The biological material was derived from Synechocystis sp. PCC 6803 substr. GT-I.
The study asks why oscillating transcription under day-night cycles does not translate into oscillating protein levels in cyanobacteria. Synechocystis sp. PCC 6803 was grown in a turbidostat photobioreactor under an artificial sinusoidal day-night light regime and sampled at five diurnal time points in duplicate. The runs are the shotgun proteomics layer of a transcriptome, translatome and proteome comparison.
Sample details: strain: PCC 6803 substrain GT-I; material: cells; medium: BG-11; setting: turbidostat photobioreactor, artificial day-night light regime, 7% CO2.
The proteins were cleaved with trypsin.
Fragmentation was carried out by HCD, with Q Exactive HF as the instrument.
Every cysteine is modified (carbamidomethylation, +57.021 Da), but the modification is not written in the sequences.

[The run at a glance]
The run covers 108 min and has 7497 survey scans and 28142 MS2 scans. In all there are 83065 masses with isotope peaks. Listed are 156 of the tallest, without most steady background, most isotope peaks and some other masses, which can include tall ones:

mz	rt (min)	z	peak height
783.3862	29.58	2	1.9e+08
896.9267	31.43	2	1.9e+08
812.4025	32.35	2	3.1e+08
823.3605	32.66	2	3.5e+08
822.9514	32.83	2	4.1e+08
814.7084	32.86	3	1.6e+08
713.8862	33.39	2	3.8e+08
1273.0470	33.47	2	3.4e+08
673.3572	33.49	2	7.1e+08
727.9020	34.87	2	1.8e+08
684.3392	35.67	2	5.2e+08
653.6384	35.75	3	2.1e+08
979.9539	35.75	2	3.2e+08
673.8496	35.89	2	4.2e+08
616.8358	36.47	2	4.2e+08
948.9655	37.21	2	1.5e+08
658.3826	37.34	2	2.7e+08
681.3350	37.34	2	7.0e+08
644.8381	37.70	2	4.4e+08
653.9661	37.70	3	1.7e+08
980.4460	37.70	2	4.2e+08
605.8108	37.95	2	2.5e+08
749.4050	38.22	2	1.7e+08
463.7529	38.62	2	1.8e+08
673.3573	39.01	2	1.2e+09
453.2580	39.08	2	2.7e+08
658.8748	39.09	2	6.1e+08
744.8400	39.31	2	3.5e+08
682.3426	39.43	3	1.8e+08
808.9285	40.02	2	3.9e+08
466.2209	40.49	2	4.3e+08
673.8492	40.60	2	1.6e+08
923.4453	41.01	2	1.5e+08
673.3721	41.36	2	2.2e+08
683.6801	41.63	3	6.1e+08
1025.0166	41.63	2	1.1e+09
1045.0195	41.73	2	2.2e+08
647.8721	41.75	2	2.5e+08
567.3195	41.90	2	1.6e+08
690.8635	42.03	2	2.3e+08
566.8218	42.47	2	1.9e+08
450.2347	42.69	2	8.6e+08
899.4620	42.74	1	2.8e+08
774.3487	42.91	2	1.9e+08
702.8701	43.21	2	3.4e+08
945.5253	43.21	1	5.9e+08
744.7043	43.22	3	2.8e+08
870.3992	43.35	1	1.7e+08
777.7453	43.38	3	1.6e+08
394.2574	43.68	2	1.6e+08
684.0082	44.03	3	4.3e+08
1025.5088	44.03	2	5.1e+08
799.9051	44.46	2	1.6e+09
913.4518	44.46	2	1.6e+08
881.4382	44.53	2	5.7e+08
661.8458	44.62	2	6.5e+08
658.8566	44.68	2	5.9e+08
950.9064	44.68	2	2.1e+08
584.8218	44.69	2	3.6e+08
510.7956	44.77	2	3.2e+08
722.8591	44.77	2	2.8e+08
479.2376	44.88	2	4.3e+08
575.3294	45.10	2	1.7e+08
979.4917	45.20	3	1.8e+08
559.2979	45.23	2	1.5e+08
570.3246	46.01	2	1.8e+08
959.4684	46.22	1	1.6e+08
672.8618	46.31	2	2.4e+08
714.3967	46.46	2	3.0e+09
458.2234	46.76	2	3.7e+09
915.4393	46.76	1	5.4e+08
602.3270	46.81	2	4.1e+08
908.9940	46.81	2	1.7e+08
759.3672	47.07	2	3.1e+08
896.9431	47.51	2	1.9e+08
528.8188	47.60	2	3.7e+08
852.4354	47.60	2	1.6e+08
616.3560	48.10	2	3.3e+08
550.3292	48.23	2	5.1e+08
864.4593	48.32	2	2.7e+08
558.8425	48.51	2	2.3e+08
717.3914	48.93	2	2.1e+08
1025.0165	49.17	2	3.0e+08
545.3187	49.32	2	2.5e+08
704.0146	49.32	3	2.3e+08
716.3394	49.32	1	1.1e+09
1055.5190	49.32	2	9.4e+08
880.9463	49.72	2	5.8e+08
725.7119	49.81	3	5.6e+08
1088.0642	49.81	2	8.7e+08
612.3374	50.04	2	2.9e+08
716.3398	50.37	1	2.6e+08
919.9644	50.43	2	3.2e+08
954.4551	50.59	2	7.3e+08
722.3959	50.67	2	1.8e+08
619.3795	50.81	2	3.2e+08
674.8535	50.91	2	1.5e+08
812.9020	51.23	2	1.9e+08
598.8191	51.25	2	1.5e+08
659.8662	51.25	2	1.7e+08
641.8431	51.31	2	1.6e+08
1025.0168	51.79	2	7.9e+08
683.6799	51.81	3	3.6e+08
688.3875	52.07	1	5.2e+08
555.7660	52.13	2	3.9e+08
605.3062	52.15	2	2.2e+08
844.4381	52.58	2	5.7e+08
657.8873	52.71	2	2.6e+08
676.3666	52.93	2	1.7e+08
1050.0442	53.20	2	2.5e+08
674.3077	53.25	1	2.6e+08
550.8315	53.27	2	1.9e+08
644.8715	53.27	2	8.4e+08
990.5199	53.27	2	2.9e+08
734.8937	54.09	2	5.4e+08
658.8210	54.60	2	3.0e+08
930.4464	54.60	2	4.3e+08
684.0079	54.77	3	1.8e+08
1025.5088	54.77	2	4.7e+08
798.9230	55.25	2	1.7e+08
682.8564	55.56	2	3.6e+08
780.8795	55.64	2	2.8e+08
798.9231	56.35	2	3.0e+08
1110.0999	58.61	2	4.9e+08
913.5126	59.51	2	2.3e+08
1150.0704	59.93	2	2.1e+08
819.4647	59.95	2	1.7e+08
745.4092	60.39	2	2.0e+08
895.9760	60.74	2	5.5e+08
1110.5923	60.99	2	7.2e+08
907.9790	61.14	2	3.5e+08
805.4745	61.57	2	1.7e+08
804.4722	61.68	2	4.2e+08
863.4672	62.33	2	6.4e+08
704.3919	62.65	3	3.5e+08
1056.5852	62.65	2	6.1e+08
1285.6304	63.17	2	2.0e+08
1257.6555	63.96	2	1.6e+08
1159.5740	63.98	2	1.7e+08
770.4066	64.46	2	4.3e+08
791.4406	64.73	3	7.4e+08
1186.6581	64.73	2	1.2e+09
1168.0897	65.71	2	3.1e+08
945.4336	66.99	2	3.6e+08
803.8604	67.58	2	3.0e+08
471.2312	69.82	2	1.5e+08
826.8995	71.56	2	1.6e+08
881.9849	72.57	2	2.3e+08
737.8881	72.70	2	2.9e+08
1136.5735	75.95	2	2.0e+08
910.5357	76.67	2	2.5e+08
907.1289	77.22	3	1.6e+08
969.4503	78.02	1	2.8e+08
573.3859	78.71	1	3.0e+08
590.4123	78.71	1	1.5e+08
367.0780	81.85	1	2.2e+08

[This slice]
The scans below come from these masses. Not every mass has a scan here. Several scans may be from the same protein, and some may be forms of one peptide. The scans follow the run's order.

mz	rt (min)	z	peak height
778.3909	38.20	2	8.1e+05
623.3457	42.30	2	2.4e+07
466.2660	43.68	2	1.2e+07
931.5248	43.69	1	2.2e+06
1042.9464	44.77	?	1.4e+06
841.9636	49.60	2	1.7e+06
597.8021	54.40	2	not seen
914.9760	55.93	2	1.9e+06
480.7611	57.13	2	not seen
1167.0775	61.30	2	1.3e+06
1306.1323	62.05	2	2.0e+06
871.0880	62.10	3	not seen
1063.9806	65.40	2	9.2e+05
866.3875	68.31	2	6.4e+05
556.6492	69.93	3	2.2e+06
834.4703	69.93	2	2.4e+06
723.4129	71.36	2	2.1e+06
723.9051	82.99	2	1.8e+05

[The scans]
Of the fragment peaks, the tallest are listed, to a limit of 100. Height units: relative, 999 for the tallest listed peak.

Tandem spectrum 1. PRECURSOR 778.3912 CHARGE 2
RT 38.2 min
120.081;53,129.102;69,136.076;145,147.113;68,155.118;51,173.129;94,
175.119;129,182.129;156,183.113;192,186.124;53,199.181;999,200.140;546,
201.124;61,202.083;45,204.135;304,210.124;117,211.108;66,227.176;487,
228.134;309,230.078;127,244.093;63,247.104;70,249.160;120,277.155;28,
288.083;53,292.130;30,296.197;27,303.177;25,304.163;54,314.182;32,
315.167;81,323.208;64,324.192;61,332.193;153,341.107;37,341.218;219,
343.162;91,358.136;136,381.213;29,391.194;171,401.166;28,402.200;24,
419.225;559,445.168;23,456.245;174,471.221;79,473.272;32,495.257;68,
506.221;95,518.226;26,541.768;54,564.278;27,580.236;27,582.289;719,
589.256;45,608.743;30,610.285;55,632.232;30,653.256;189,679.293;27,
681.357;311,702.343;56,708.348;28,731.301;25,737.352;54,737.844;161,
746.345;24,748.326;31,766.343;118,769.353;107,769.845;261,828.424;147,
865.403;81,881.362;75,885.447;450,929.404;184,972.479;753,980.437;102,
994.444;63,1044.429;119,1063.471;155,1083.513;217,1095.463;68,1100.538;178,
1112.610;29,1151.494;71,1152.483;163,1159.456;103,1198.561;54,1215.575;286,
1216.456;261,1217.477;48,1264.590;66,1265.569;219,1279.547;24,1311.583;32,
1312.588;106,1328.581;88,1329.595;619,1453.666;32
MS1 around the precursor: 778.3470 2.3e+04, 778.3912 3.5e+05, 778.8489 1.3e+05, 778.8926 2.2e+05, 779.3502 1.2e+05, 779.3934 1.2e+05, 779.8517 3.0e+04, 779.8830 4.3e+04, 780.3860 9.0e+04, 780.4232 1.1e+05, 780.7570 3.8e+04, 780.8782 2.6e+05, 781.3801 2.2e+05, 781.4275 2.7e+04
Rank 1: LLNDQSGFVYSQGK
How sure: 0.99
From: Protein IcfG (icfG, P37979)
Explained peaks:
| m/z | ion |
|---|---|
| 120.081 | imm(F) |
| 129.102 | y1-H2O |
| 136.076 | imm(Y) |
| 147.113 | y1 |
| 186.124 | y2-H2O |
| 199.181 | a2 |
| 200.140 | internal LN-CO |
| 202.083 | internal ND-CO |
| 204.135 | y2 |
| 227.176 | b2 |
| 228.134 | internal LN |
| 230.078 | internal ND |
| 244.093 | internal DQ |
| 292.130 | internal SGF |
| 304.163 | internal GFV |
| 314.182 | y3-H2O |
| 315.167 | y3-NH3 |
| 323.208 | b3-H2O |
| 324.192 | b3-NH3 |
| 332.193 | y3 |
| 341.218 | b3 |
| 343.162 | internal LND |
| 358.136 | internal NDQ |
| 402.200 | y4-NH3 |
| 419.225 | y4 |
| 445.168 | internal NDQS |
| 456.245 | b4 |
| 471.221 | internal LNDQ |
| 541.768 | y10-H2O²⁺ |
| 564.278 | y5-H2O |
| 582.289 | y5 |
| 681.357 | y6 |
| 828.424 | y7 |
| 885.447 | y8 |
| 972.479 | y9 |
| 1083.513 | y10-NH3 |
| 1100.538 | y10 |
| 1215.575 | y11 |
| 1312.588 | y12-NH3 |

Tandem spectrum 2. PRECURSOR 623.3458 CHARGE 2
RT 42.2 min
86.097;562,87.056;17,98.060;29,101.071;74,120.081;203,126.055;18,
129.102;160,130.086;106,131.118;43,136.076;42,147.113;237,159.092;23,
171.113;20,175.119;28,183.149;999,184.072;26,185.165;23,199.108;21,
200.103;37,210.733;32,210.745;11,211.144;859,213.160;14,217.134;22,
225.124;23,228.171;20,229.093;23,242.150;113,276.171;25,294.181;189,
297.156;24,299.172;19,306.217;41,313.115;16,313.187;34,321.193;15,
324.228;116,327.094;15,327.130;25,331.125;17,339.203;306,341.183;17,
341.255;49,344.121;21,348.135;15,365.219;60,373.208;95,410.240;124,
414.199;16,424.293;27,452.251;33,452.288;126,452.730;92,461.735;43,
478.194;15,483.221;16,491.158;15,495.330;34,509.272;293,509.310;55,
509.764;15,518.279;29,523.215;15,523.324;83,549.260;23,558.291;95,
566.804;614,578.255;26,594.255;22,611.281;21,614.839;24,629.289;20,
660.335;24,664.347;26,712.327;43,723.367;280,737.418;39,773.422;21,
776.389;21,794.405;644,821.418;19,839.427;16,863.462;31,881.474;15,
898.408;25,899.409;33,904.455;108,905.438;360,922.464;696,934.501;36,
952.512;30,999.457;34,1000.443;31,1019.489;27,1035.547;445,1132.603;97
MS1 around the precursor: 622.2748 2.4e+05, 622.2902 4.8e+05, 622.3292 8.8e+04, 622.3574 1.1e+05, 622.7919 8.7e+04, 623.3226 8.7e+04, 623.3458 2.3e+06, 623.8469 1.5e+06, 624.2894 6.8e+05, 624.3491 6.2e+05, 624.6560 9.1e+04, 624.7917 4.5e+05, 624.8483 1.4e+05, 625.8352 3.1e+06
Rank 1: LPIQAVDGSAFK
How sure: 0.99
From: Aspartate-semialdehyde dehydrogenase (asd, Q55512)
Explained peaks:
| m/z | ion |
|---|---|
| 86.097 | imm(L/I) |
| 101.071 | imm(Q) |
| 120.081 | imm(F) |
| 129.102 | y1-H2O |
| 130.086 | y1-NH3 |
| 147.113 | y1 |
| 171.113 | internal AV |
| 183.149 | a2 |
| 200.103 | internal QA |
| 211.144 | b2 |
| 242.150 | internal IQ |
| 276.171 | y2-H2O |
| 294.181 | y2 |
| 299.172 | internal QAV |
| 306.217 | b3-H2O |
| 313.187 | internal IQA |
| 324.228 | b3 |
| 331.125 | internal DGSA |
| 339.203 | internal PIQ |
| 365.219 | y3 |
| 410.240 | internal PIQA |
| 414.199 | internal QAVD |
| 424.293 | a4 |
| 452.251 | y4 |
| 452.288 | b4 |
| 452.730 | y9-H2O²⁺ |
| 461.735 | y9²⁺ |
| 495.330 | a5 |
| 509.272 | y5 |
| 509.310 | internal PIQAV |
| 509.764 | y10-NH3²⁺ |
| 518.279 | y10²⁺ |
| 523.324 | b5 |
| 558.291 | y11-NH3²⁺ |
| 566.804 | y11²⁺ |
| 723.367 | y7 |
| 737.418 | b7 |
| 776.389 | y8-H2O |
| 794.405 | y8 |
| 863.462 | b9-H2O |
| 881.474 | b9 |
| 904.455 | y9-H2O |
| 905.438 | y9-NH3 |
| 922.464 | y9 |
| 934.501 | b10-H2O |
| 952.512 | b10 |
| 1035.547 | y10 |
| 1132.603 | y11 |

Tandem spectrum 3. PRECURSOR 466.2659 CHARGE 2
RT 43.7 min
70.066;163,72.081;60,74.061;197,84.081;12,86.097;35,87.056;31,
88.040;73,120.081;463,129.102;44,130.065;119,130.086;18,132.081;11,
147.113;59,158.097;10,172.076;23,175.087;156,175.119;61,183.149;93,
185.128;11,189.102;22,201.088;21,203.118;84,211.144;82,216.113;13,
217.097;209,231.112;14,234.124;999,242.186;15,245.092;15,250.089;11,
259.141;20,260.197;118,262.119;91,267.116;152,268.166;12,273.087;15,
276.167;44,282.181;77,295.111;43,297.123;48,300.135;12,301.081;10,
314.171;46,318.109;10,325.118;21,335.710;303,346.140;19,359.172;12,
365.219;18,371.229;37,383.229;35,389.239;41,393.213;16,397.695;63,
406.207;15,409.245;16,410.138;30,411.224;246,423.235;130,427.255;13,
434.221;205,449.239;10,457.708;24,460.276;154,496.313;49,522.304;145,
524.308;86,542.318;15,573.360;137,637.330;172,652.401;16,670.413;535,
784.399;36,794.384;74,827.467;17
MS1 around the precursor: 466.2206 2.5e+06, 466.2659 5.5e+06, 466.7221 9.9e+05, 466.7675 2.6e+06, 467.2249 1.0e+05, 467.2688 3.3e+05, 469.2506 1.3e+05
Rank 1: NFPLAELK
How sure: 0.99
From: Aspartate-semialdehyde dehydrogenase (asd, Q55512)
Explained peaks:
| m/z | ion |
|---|---|
| 70.066 | imm(P) |
| 84.081 | imm(K-NH3) |
| 86.097 | imm(L/I) |
| 87.056 | a1 |
| 120.081 | imm(F) |
| 129.102 | y1-H2O |
| 130.086 | y1-NH3 |
| 147.113 | y1 |
| 183.149 | internal PL-CO |
| 185.128 | internal LA |
| 201.088 | internal AE |
| 211.144 | internal PL |
| 234.124 | a2 |
| 242.186 | y2-H2O |
| 245.092 | b2-NH3 |
| 260.197 | y2 |
| 262.119 | b2 |
| 282.181 | internal PLA |
| 314.171 | internal LAE |
| 335.710 | y6²⁺ |
| 359.172 | b3 |
| 371.229 | y3-H2O |
| 389.239 | y3 |
| 409.245 | y7²⁺ |
| 411.224 | internal PLAE |
| 427.255 | internal LAEL |
| 460.276 | y4 |
| 524.308 | internal PLAEL |
| 573.360 | y5 |
| 652.401 | y6-H2O |
| 670.413 | y6 |
Probably mixed in: M(+15.99)FDVFTR [z=2] - y1 175.119, y2 276.167, b2 295.111, b3 410.138, y3 423.235, y4 522.304, y5 637.330, y6 784.399

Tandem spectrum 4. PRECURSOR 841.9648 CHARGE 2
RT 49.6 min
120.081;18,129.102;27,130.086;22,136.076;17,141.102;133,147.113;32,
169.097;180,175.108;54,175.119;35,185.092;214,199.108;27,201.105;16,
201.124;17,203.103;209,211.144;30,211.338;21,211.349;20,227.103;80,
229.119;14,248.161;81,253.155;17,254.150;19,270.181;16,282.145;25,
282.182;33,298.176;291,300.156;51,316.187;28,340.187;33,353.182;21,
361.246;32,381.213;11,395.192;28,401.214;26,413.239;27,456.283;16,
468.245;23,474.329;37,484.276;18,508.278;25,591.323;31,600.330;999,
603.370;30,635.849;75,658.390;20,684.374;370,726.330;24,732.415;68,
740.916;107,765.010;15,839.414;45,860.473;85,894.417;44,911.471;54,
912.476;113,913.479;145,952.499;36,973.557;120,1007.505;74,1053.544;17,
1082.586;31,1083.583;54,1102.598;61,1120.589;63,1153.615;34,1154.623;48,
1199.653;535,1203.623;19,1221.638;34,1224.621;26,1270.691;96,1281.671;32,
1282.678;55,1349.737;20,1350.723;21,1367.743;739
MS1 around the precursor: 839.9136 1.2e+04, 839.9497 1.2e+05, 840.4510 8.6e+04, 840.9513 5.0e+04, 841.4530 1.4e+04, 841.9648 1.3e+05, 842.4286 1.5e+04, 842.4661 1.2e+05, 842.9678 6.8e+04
Rank 1: TTIPAPELQEELLTK
How sure: 0.99
From: threonine-phosphate decarboxylase (hisC, P73417)
Explained peaks:
| m/z | ion |
|---|---|
| 129.102 | y1-H2O |
| 130.086 | y1-NH3 |
| 141.102 | internal PA-CO |
| 147.113 | y1 |
| 169.097 | internal PA |
| 175.108 | a2 |
| 185.092 | b2-H2O |
| 199.108 | internal PE-CO |
| 203.103 | b2 |
| 211.144 | internal IP |
| 227.103 | internal PE |
| 248.161 | y2 |
| 282.182 | internal IPA |
| 298.176 | b3-H2O |
| 316.187 | b3 |
| 340.187 | internal PEL |
| 361.246 | y3 |
| 395.192 | internal PAPE |
| 413.239 | b4 |
| 456.283 | a5 |
| 468.245 | internal PELQ |
| 474.329 | y4 |
| 484.276 | b5 |
| 508.278 | internal PAPEL |
| 591.323 | y10-H2O²⁺ |
| 600.330 | y10²⁺ |
| 603.370 | y5 |
| 635.849 | y11²⁺ |
| 684.374 | y12²⁺ |
| 726.330 | internal PELQEE |
| 732.415 | y6 |
| 740.916 | y13²⁺ |
| 860.473 | y7 |
| 973.557 | y8 |
| 1102.598 | y9 |
| 1199.653 | y10 |
| 1270.691 | y11 |
| 1349.737 | y12-H2O |
| 1350.723 | y12-NH3 |
| 1367.743 | y12 |

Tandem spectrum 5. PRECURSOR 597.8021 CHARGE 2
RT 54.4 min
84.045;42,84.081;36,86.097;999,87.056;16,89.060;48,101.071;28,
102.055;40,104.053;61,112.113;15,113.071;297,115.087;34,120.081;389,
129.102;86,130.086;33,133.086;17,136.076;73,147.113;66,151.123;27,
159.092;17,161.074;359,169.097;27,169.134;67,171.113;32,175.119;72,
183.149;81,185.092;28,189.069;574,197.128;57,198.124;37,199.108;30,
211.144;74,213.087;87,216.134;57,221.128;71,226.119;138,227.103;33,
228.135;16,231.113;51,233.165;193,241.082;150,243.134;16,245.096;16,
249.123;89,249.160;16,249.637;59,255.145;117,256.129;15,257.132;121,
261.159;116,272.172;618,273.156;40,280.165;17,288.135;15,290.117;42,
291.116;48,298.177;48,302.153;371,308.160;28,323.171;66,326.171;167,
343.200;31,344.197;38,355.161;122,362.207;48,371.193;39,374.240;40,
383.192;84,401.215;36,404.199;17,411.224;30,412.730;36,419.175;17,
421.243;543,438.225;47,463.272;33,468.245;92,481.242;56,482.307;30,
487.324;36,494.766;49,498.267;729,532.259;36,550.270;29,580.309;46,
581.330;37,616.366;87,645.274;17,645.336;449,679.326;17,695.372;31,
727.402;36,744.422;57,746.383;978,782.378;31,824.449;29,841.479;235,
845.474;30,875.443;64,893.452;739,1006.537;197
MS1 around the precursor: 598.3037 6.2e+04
Rank 1: GMLFTFPEPR
How sure: 0.99
From: Slr1236 protein (slr1236, P73483)
Explained peaks:
| m/z | ion |
|---|---|
| 84.045 | imm(E-H2O) |
| 86.097 | imm(L/I) |
| 102.055 | imm(E) |
| 104.053 | imm(M) |
| 120.081 | imm(F) |
| 161.074 | a2 |
| 175.119 | y1 |
| 189.069 | b2 |
| 199.108 | internal PE-CO |
| 221.128 | internal FT-CO |
| 227.103 | internal PE |
| 231.113 | internal FT-H2O |
| 233.165 | internal LF-CO |
| 249.123 | internal FT |
| 255.145 | y2-NH3 |
| 261.159 | internal LF |
| 272.172 | y2 |
| 302.153 | b3 |
| 323.171 | y5²⁺ |
| 344.197 | internal LFT-H2O |
| 362.207 | internal LFT |
| 401.215 | y3 |
| 438.225 | y7-H2O²⁺ |
| 481.242 | y4-NH3 |
| 494.766 | y8-H2O²⁺ |
| 498.267 | y4 |
| 532.259 | b5-H2O |
| 550.270 | b5 |
| 645.336 | y5 |
| 679.326 | b6-H2O |
| 746.383 | y6 |
| 875.443 | y7-H2O |
| 893.452 | y7 |
| 1006.537 | y8 |

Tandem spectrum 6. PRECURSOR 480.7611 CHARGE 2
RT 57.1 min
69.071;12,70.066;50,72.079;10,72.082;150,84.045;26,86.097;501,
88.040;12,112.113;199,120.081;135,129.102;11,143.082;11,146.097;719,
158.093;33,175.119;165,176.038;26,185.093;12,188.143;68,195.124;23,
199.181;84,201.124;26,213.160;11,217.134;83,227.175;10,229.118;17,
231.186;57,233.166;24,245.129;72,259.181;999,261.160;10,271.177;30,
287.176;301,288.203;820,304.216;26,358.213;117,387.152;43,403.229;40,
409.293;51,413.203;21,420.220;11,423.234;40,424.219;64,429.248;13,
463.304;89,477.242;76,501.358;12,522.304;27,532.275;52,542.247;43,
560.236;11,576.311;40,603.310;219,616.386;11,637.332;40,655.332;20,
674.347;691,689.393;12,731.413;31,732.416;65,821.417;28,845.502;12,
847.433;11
Rank 1: (+26.02)-IFAAEDIR
How sure: 0.85
From: Aspartate-semialdehyde dehydrogenase (asd, Q55512)
Explained peaks:
| m/z | ion |
|---|---|
| 84.045 | imm(E-H2O) |
| 86.097 | imm(L/I) |
| 88.040 | imm(D) |
| 112.113 | a1 |
| 120.081 | imm(F) |
| 143.082 | internal AA |
| 158.093 | y1-NH3 |
| 175.119 | y1 |
| 201.124 | internal DI-CO |
| 229.118 | internal DI |
| 259.181 | a2 |
| 271.177 | y2-NH3 |
| 287.176 | b2 |
| 288.203 | y2 |
| 358.213 | b3 |
| 387.152 | internal AAED |
| 403.229 | y3 |
| 429.248 | b4 |
| 532.275 | y4 |
| 603.310 | y5 |
| 674.347 | y6 |
| 821.417 | y7 |

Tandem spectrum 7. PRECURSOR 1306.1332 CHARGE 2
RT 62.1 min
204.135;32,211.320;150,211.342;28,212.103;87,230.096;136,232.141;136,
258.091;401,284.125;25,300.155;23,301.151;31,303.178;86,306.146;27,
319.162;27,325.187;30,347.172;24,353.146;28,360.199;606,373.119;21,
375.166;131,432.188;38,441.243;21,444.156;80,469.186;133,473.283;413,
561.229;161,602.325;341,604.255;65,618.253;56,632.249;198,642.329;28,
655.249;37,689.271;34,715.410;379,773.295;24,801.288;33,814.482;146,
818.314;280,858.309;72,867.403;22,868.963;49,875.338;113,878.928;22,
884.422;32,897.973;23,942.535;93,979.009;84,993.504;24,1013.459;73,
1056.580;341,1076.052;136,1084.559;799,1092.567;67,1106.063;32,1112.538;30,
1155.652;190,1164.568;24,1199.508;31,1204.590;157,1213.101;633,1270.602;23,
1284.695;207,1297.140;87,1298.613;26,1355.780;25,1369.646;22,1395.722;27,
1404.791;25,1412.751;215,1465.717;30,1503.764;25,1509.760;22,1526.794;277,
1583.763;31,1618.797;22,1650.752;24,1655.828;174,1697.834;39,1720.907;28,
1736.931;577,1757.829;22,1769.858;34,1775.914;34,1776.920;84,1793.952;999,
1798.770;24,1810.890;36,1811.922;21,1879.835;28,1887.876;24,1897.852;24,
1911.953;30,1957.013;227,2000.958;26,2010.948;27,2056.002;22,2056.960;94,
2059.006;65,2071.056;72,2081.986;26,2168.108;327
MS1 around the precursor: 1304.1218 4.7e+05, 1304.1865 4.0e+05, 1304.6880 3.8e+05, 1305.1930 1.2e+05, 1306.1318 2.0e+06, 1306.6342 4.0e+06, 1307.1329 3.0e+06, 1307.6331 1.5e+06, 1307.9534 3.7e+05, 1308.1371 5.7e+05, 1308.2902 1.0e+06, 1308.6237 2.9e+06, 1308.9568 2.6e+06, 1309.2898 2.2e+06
Rank 1: ADPCPNYGPLNQEVNQVLELGAGR
How sure: 0.99
From: Slr1236 protein (slr1236, P73483)
Explained peaks:
| m/z | ion |
|---|---|
| 212.103 | internal PN |
| 230.096 | internal PC-CO |
| 232.141 | y2 |
| 258.091 | internal PC |
| 284.125 | b3 |
| 300.155 | internal ELG |
| 303.178 | y3 |
| 325.187 | internal PLN |
| 360.199 | y4 |
| 373.119 | internal DPC |
| 375.166 | internal PNY |
| 432.188 | internal PNYG |
| 441.243 | internal VNQV |
| 444.156 | b4 |
| 469.186 | internal PCPN |
| 473.283 | y5 |
| 602.325 | y6 |
| 632.249 | internal PCPNY |
| 642.329 | internal PNYGPL |
| 655.249 | b6 |
| 689.271 | internal PCPNYG |
| 715.410 | y7 |
| 801.288 | b7-NH3 |
| 814.482 | y8 |
| 818.314 | b7 |
| 858.309 | b8-NH3 |
| 868.963 | y16²⁺ |
| 875.338 | b8 |
| 942.535 | y9 |
| 979.009 | y18²⁺ |
| 1056.580 | y10 |
| 1076.052 | y20-NH3²⁺ |
| 1084.559 | y20²⁺ |
| 1155.652 | y11 |
| 1164.568 | y21²⁺ |
| 1199.508 | b11 |
| 1204.590 | y22-NH3²⁺ |
| 1213.101 | y22²⁺ |
| 1284.695 | y12 |
| 1395.722 | y13-NH3 |
| 1412.751 | y13 |
| 1509.760 | y14-NH3 |
| 1526.794 | y14 |
| 1736.931 | y16 |
| 1776.920 | y17-NH3 |
| 1793.952 | y17 |
| 1879.835 | b17-NH3 |
| 1957.013 | y18 |
| 2071.056 | y19 |
| 2168.108 | y20 |

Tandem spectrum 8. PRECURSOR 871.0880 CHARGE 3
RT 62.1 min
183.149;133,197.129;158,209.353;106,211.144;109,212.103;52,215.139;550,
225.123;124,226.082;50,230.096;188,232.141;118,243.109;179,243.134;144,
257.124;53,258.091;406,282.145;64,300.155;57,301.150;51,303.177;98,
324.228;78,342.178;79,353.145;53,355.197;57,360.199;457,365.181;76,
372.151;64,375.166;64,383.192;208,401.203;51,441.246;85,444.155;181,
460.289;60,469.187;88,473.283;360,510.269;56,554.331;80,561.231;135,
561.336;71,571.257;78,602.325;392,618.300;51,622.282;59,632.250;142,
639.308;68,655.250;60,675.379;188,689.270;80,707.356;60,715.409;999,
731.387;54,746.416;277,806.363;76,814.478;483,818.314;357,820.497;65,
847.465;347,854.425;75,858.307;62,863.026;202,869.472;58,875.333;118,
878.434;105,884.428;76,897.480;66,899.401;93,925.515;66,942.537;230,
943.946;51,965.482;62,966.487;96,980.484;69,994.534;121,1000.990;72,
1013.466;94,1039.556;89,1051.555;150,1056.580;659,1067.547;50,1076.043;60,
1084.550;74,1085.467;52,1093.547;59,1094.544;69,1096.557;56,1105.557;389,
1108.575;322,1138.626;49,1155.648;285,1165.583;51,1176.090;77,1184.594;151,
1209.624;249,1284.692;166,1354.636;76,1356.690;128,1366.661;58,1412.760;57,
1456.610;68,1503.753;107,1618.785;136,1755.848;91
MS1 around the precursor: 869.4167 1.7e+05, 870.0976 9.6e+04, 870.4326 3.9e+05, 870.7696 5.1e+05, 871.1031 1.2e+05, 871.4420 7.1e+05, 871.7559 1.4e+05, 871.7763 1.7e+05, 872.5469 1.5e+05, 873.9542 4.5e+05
Same neutral mass as scan 7, at another charge and at about the same time. Recurring here: that scan's y7, y8, y9, y10, y11, y12, y13 and y20²⁺.
Rank 1: ADPCPNYGPLNQEVNQVLELGAGR
How sure: 0.99
From: Slr1236 protein (slr1236, P73483)
Explained peaks:
| m/z | ion |
|---|---|
| 232.141 | y2 |
| 303.177 | y3 |
| 342.178 | internal VNQ |
| 360.199 | y4 |
| 372.151 | internal NQE |
| 375.166 | internal PNY |
| 441.246 | internal VNQV |
| 444.155 | b4 |
| 469.187 | internal PCPN |
| 473.283 | y5 |
| 602.325 | y6 |
| 632.250 | internal PCPNY |
| 655.250 | b6 |
| 689.270 | internal PCPNYG |
| 715.409 | y7 |
| 814.478 | y8 |
| 818.314 | b7 |
| 858.307 | b8-NH3 |
| 875.333 | b8 |
| 897.480 | y17²⁺ |
| 925.515 | y9-NH3 |
| 942.537 | y9 |
| 1039.556 | y10-NH3 |
| 1056.580 | y10 |
| 1076.043 | y20-NH3²⁺ |
| 1084.550 | y20²⁺ |
| 1085.467 | b10 |
| 1138.626 | y11-NH3 |
| 1155.648 | y11 |
| 1284.692 | y12 |
| 1412.760 | y13 |
| 1456.610 | b13 |
Probably mixed in: EIGTPIIMHDFFTGGFTANTTLAR [z=3] - b2 243.134, b3 300.155, b4 401.203, y4 460.289, y5 561.336, y6 675.379, y7 746.416, y8 847.465, y9 994.534, y10 1051.555, y11 1108.575, y12 1209.624, y13 1356.690, y14 1503.753, y15 1618.785, y16 1755.848

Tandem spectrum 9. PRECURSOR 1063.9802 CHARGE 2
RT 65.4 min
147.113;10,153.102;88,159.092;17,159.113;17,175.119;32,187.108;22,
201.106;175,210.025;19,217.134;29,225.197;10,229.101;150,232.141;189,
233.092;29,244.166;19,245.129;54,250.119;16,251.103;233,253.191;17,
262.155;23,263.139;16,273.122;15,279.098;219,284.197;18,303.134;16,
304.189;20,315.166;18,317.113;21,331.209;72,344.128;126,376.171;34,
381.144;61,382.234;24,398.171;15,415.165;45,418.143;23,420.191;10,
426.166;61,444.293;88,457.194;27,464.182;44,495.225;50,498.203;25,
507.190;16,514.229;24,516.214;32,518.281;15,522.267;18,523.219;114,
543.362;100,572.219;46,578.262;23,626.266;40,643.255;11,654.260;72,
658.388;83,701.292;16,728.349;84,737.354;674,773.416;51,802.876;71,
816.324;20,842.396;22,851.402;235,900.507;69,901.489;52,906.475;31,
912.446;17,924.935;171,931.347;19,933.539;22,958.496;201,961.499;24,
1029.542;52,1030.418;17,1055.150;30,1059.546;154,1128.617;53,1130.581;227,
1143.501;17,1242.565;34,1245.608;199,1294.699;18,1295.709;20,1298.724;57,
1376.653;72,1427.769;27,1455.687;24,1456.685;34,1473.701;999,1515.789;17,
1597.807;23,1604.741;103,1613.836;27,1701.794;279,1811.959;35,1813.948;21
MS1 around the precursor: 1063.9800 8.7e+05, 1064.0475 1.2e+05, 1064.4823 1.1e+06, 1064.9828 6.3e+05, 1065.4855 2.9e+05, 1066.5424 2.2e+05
Rank 1: N(+0.98)YFPMPMDATGQDDVLVGR
How sure: 0.98
From: Aspartate-semialdehyde dehydrogenase (asd, Q55512)
Explained peaks:
| m/z | ion |
|---|---|
| 175.119 | y1 |
| 201.106 | internal PM-CO |
| 217.134 | internal FP-CO |
| 229.101 | internal PM |
| 232.141 | y2 |
| 245.129 | internal FP |
| 251.103 | a2 |
| 279.098 | b2 |
| 331.209 | y3 |
| 344.128 | internal PMD |
| 376.171 | internal FPM |
| 398.171 | a3 |
| 415.165 | internal PMDA |
| 426.166 | b3 |
| 444.293 | y4 |
| 457.194 | internal PMPM |
| 495.225 | a4 |
| 516.214 | internal PMDAT |
| 523.219 | b4 |
| 543.362 | y5 |
| 572.219 | internal PMPMD |
| 626.266 | a5 |
| 643.255 | internal PMPMDA |
| 654.260 | b5 |
| 658.388 | y6 |
| 728.349 | y14-H2O²⁺ |
| 737.354 | y14²⁺ |
| 773.416 | y7 |
| 802.876 | y15²⁺ |
| 842.396 | y16-H2O²⁺ |
| 851.402 | y16²⁺ |
| 924.935 | y17²⁺ |
| 958.496 | y9 |
| 1059.546 | y10 |
| 1130.581 | y11 |
| 1245.608 | y12 |
| 1376.653 | y13 |
| 1455.687 | y14-H2O |
| 1456.685 | y14-NH3 |
| 1473.701 | y14 |
| 1604.741 | y15 |
| 1701.794 | y16 |

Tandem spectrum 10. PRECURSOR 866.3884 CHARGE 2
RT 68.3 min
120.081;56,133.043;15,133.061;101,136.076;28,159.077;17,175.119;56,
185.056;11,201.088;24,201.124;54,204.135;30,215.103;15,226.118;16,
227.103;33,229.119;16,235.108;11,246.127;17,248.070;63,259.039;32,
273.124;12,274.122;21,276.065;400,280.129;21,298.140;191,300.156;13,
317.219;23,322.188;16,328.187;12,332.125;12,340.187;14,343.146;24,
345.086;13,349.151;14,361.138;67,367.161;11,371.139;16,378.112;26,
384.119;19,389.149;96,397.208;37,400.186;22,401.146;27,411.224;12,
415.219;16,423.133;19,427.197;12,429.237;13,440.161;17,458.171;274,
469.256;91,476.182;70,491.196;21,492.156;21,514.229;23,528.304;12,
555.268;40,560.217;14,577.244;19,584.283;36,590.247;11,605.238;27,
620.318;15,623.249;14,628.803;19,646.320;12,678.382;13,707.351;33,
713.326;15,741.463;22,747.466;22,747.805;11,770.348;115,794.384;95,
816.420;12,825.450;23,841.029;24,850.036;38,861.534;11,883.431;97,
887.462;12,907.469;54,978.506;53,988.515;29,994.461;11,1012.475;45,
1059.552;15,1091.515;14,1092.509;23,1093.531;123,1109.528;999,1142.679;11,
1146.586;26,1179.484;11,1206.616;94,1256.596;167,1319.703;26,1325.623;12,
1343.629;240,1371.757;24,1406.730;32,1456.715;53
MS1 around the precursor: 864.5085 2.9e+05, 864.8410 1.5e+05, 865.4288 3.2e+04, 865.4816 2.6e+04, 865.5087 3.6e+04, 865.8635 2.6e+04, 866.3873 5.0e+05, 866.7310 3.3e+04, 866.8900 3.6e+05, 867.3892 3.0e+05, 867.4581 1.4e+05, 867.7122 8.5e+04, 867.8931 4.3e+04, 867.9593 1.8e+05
Rank 1: DCLSFPELGEDFFR
How sure: 0.99
From: threonine-phosphate decarboxylase (hisC, P73417)
Explained peaks:
| m/z | ion |
|---|---|
| 120.081 | imm(F) |
| 133.043 | imm(C(cam)) |
| 175.119 | y1 |
| 201.124 | internal LS |
| 227.103 | internal PE |
| 235.108 | internal SF |
| 246.127 | internal CL-CO |
| 248.070 | a2 |
| 274.122 | internal CL |
| 276.065 | b2 |
| 300.156 | internal ELG |
| 322.188 | y2 |
| 340.187 | internal PEL |
| 371.139 | b3-H2O |
| 389.149 | b3 |
| 397.208 | internal PELG |
| 458.171 | b4-H2O |
| 469.256 | y3 |
| 476.182 | b4 |
| 555.268 | y9²⁺ |
| 584.283 | y4 |
| 605.238 | b5-H2O |
| 623.249 | b5 |
| 628.803 | y10²⁺ |
| 713.326 | y5 |
| 770.348 | y6 |
| 883.431 | y7 |
| 994.461 | y8-H2O |
| 1012.475 | y8 |
| 1091.515 | y9-H2O |
| 1092.509 | y9-NH3 |
| 1109.528 | y9 |
| 1256.596 | y10 |
| 1325.623 | y11-H2O |
| 1343.629 | y11 |
| 1456.715 | y12 |

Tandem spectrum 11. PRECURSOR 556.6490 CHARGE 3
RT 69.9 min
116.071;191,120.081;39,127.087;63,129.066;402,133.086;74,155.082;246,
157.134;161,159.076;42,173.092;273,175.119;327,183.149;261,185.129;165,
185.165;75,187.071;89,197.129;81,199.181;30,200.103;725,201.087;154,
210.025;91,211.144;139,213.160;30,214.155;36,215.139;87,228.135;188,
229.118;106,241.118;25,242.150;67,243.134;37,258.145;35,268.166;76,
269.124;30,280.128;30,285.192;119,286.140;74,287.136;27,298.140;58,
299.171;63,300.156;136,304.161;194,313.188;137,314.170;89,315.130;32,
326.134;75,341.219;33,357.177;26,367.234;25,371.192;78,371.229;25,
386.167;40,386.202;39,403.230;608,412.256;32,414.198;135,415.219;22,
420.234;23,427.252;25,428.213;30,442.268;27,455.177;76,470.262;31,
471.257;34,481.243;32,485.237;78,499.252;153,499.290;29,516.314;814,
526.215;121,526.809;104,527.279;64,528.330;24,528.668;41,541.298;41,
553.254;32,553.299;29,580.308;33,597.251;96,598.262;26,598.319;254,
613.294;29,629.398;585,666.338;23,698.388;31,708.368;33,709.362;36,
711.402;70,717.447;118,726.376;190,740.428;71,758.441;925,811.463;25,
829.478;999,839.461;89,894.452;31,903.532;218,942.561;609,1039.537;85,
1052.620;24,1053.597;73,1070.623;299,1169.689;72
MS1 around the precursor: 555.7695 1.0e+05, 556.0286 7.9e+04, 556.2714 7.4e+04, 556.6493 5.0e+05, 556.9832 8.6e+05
Rank 1: GAALN(+0.98)AVQIAELLVER
How sure: 0.95
From: Aspartate-semialdehyde dehydrogenase (asd, Q55512)
Explained peaks:
| m/z | ion |
|---|---|
| 129.066 | b2 |
| 157.134 | internal AL-CO |
| 159.076 | internal N(+0.98)A-CO |
| 173.092 | internal AE-CO |
| 175.119 | y1 |
| 185.129 | internal AL |
| 185.165 | internal LV-CO |
| 187.071 | internal N(+0.98)A |
| 200.103 | b3 |
| 201.087 | internal AE |
| 213.160 | internal LV |
| 214.155 | internal QI-CO |
| 215.139 | internal EL-CO |
| 228.135 | internal VQ |
| 229.118 | internal LN(+0.98) |
| 242.150 | internal QI |
| 243.134 | internal EL |
| 285.192 | a4 |
| 286.140 | internal N(+0.98)AV |
| 287.136 | y2-NH3 |
| 299.171 | internal AVQ |
| 300.156 | internal ALN(+0.98) |
| 304.161 | y2 |
| 313.188 | b4 |
| 314.170 | internal IAE |
| 341.219 | internal VQI |
| 371.192 | internal AALN(+0.98) |
| 386.202 | y3-NH3 |
| 403.230 | y3 |
| 412.256 | internal AVQI |
| 414.198 | internal N(+0.98)AVQ |
| 427.252 | internal IAEL |
| 428.213 | b5 |
| 471.257 | a6 |
| 481.243 | b6-H2O |
| 499.252 | b6 |
| 499.290 | y4-NH3 |
| 516.314 | y4 |
| 526.809 | y9-H2O²⁺ |
| 580.308 | b7-H2O |
| 598.319 | b7 |
| 629.398 | y5 |
| 698.388 | a8 |
| 708.368 | b8-H2O |
| 726.376 | b8 |
| 740.428 | y6-H2O |
| 758.441 | y6 |
| 811.463 | y7-H2O |
| 829.478 | y7 |
| 839.461 | b9 |
| 942.561 | y8 |
| 1039.537 | b11 |
| 1052.620 | y9-H2O |
| 1053.597 | y9-NH3 |
| 1070.623 | y9 |
| 1169.689 | y10 |

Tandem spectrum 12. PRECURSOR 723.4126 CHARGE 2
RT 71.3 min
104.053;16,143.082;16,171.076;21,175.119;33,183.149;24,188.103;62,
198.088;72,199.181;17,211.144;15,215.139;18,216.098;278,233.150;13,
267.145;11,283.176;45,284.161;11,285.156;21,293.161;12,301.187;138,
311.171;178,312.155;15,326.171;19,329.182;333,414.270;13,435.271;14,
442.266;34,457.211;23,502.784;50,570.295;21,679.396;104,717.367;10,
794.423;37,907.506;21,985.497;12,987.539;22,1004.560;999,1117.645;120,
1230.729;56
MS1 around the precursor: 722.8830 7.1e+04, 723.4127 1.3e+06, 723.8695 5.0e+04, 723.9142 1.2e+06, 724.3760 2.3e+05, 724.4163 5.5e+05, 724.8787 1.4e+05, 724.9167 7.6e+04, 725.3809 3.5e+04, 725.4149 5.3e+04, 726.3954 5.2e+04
Rank 1: NTLIPLDMIFLR
How sure: 0.99
From: Slr1236 protein (slr1236, P73483)
Explained peaks:
| m/z | ion |
|---|---|
| 104.053 | imm(M) |
| 175.119 | y1 |
| 183.149 | internal IP-CO |
| 188.103 | a2 |
| 198.088 | b2-H2O |
| 211.144 | internal IP |
| 215.139 | internal TL |
| 216.098 | b2 |
| 301.187 | a3 |
| 311.171 | b3-H2O |
| 312.155 | b3-NH3 |
| 326.171 | internal PLD |
| 329.182 | b3 |
| 414.270 | a4 |
| 435.271 | y3 |
| 442.266 | b4 |
| 457.211 | internal PLDM |
| 502.784 | y8²⁺ |
| 570.295 | internal PLDMI |
| 679.396 | y5 |
| 717.367 | internal PLDMIF |
| 794.423 | y6 |
| 907.506 | y7 |
| 987.539 | y8-NH3 |
| 1004.560 | y8 |
| 1117.645 | y9 |
| 1230.729 | y10 |

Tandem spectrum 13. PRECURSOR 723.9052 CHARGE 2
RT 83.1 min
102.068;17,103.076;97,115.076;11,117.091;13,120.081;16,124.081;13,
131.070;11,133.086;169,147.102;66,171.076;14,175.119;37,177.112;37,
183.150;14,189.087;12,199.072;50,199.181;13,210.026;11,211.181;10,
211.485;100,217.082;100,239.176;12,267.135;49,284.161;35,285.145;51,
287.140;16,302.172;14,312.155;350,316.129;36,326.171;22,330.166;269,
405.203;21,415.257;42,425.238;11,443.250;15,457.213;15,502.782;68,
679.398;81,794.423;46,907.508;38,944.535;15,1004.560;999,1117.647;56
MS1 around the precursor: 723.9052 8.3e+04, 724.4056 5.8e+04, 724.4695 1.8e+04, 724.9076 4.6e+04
Relative to scan 12, the neutral mass is about 0.99 Da heavier. Shared peaks include scan 12's y1, y5, y6, y7, y8, y8²⁺ and y9. Moved by the same mass: that scan's b2 to 217.082, b3 to 330.166, b4 to 443.250.
Rank 1: N(+0.98)TLIPLDMIFLR
How sure: 0.98
From: Slr1236 protein (slr1236, P73483)
Explained peaks:
| m/z | ion |
|---|---|
| 120.081 | imm(F) |
| 175.119 | y1 |
| 189.087 | a2 |
| 199.072 | b2-H2O |
| 217.082 | b2 |
| 302.172 | a3 |
| 312.155 | b3-H2O |
| 326.171 | internal PLD |
| 330.166 | b3 |
| 415.257 | a4 |
| 425.238 | b4-H2O |
| 443.250 | b4 |
| 457.213 | internal PLDM |
| 502.782 | y8²⁺ |
| 679.398 | y5 |
| 794.423 | y6 |
| 907.508 | y7 |
| 1004.560 | y8 |
| 1117.647 | y9 |

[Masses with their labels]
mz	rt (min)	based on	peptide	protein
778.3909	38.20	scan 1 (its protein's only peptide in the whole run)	LLNDQSGFVYSQGK	icfG (rests on one peptide)
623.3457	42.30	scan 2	LPIQAVDGSAFK	asd
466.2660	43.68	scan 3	NFPLAELK	asd
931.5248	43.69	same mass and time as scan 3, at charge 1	NFPLAELK	asd
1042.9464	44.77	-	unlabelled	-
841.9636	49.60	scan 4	TTIPAPELQEELLTK	hisC
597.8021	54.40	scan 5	GMLFTFPEPR	Slr1236 protein (P73483)
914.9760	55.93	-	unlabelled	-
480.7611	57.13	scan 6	(+26.02)-IFAAEDIR	asd
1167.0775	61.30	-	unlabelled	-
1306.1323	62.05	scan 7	ADPCPNYGPLNQEVNQVLELGAGR	Slr1236 protein (P73483)
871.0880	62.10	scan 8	ADPCPNYGPLNQEVNQVLELGAGR	Slr1236 protein (P73483)
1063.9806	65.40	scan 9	N(+0.98)YFPMPMDATGQDDVLVGR	asd
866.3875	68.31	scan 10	DCLSFPELGEDFFR	hisC
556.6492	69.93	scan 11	GAALN(+0.98)AVQIAELLVER	asd
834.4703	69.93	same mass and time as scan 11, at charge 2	GAALN(+0.98)AVQIAELLVER	asd
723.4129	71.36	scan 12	NTLIPLDMIFLR	Slr1236 protein (P73483)
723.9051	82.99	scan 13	N(+0.98)TLIPLDMIFLR	Slr1236 protein (P73483)

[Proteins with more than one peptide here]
- Scans 2, 3, 6, 9 and 11: 5 peptides of Aspartate-semialdehyde dehydrogenase (asd, Q55512). These scans cover residues 28-35, 54-65, 222-229, 279-297 and 320-335 of its 338 residues.
- Scans 4 and 10: 2 peptides of threonine-phosphate decarboxylase (hisC, P73417). These scans cover residues 292-306 and 313-326 of its 352 residues.
- Scans 5, 7, 8, 12 and 13: 3 peptides of Slr1236 protein (slr1236, P73483). These scans cover residues 89-98, 106-117 and 133-156 of its 177 residues.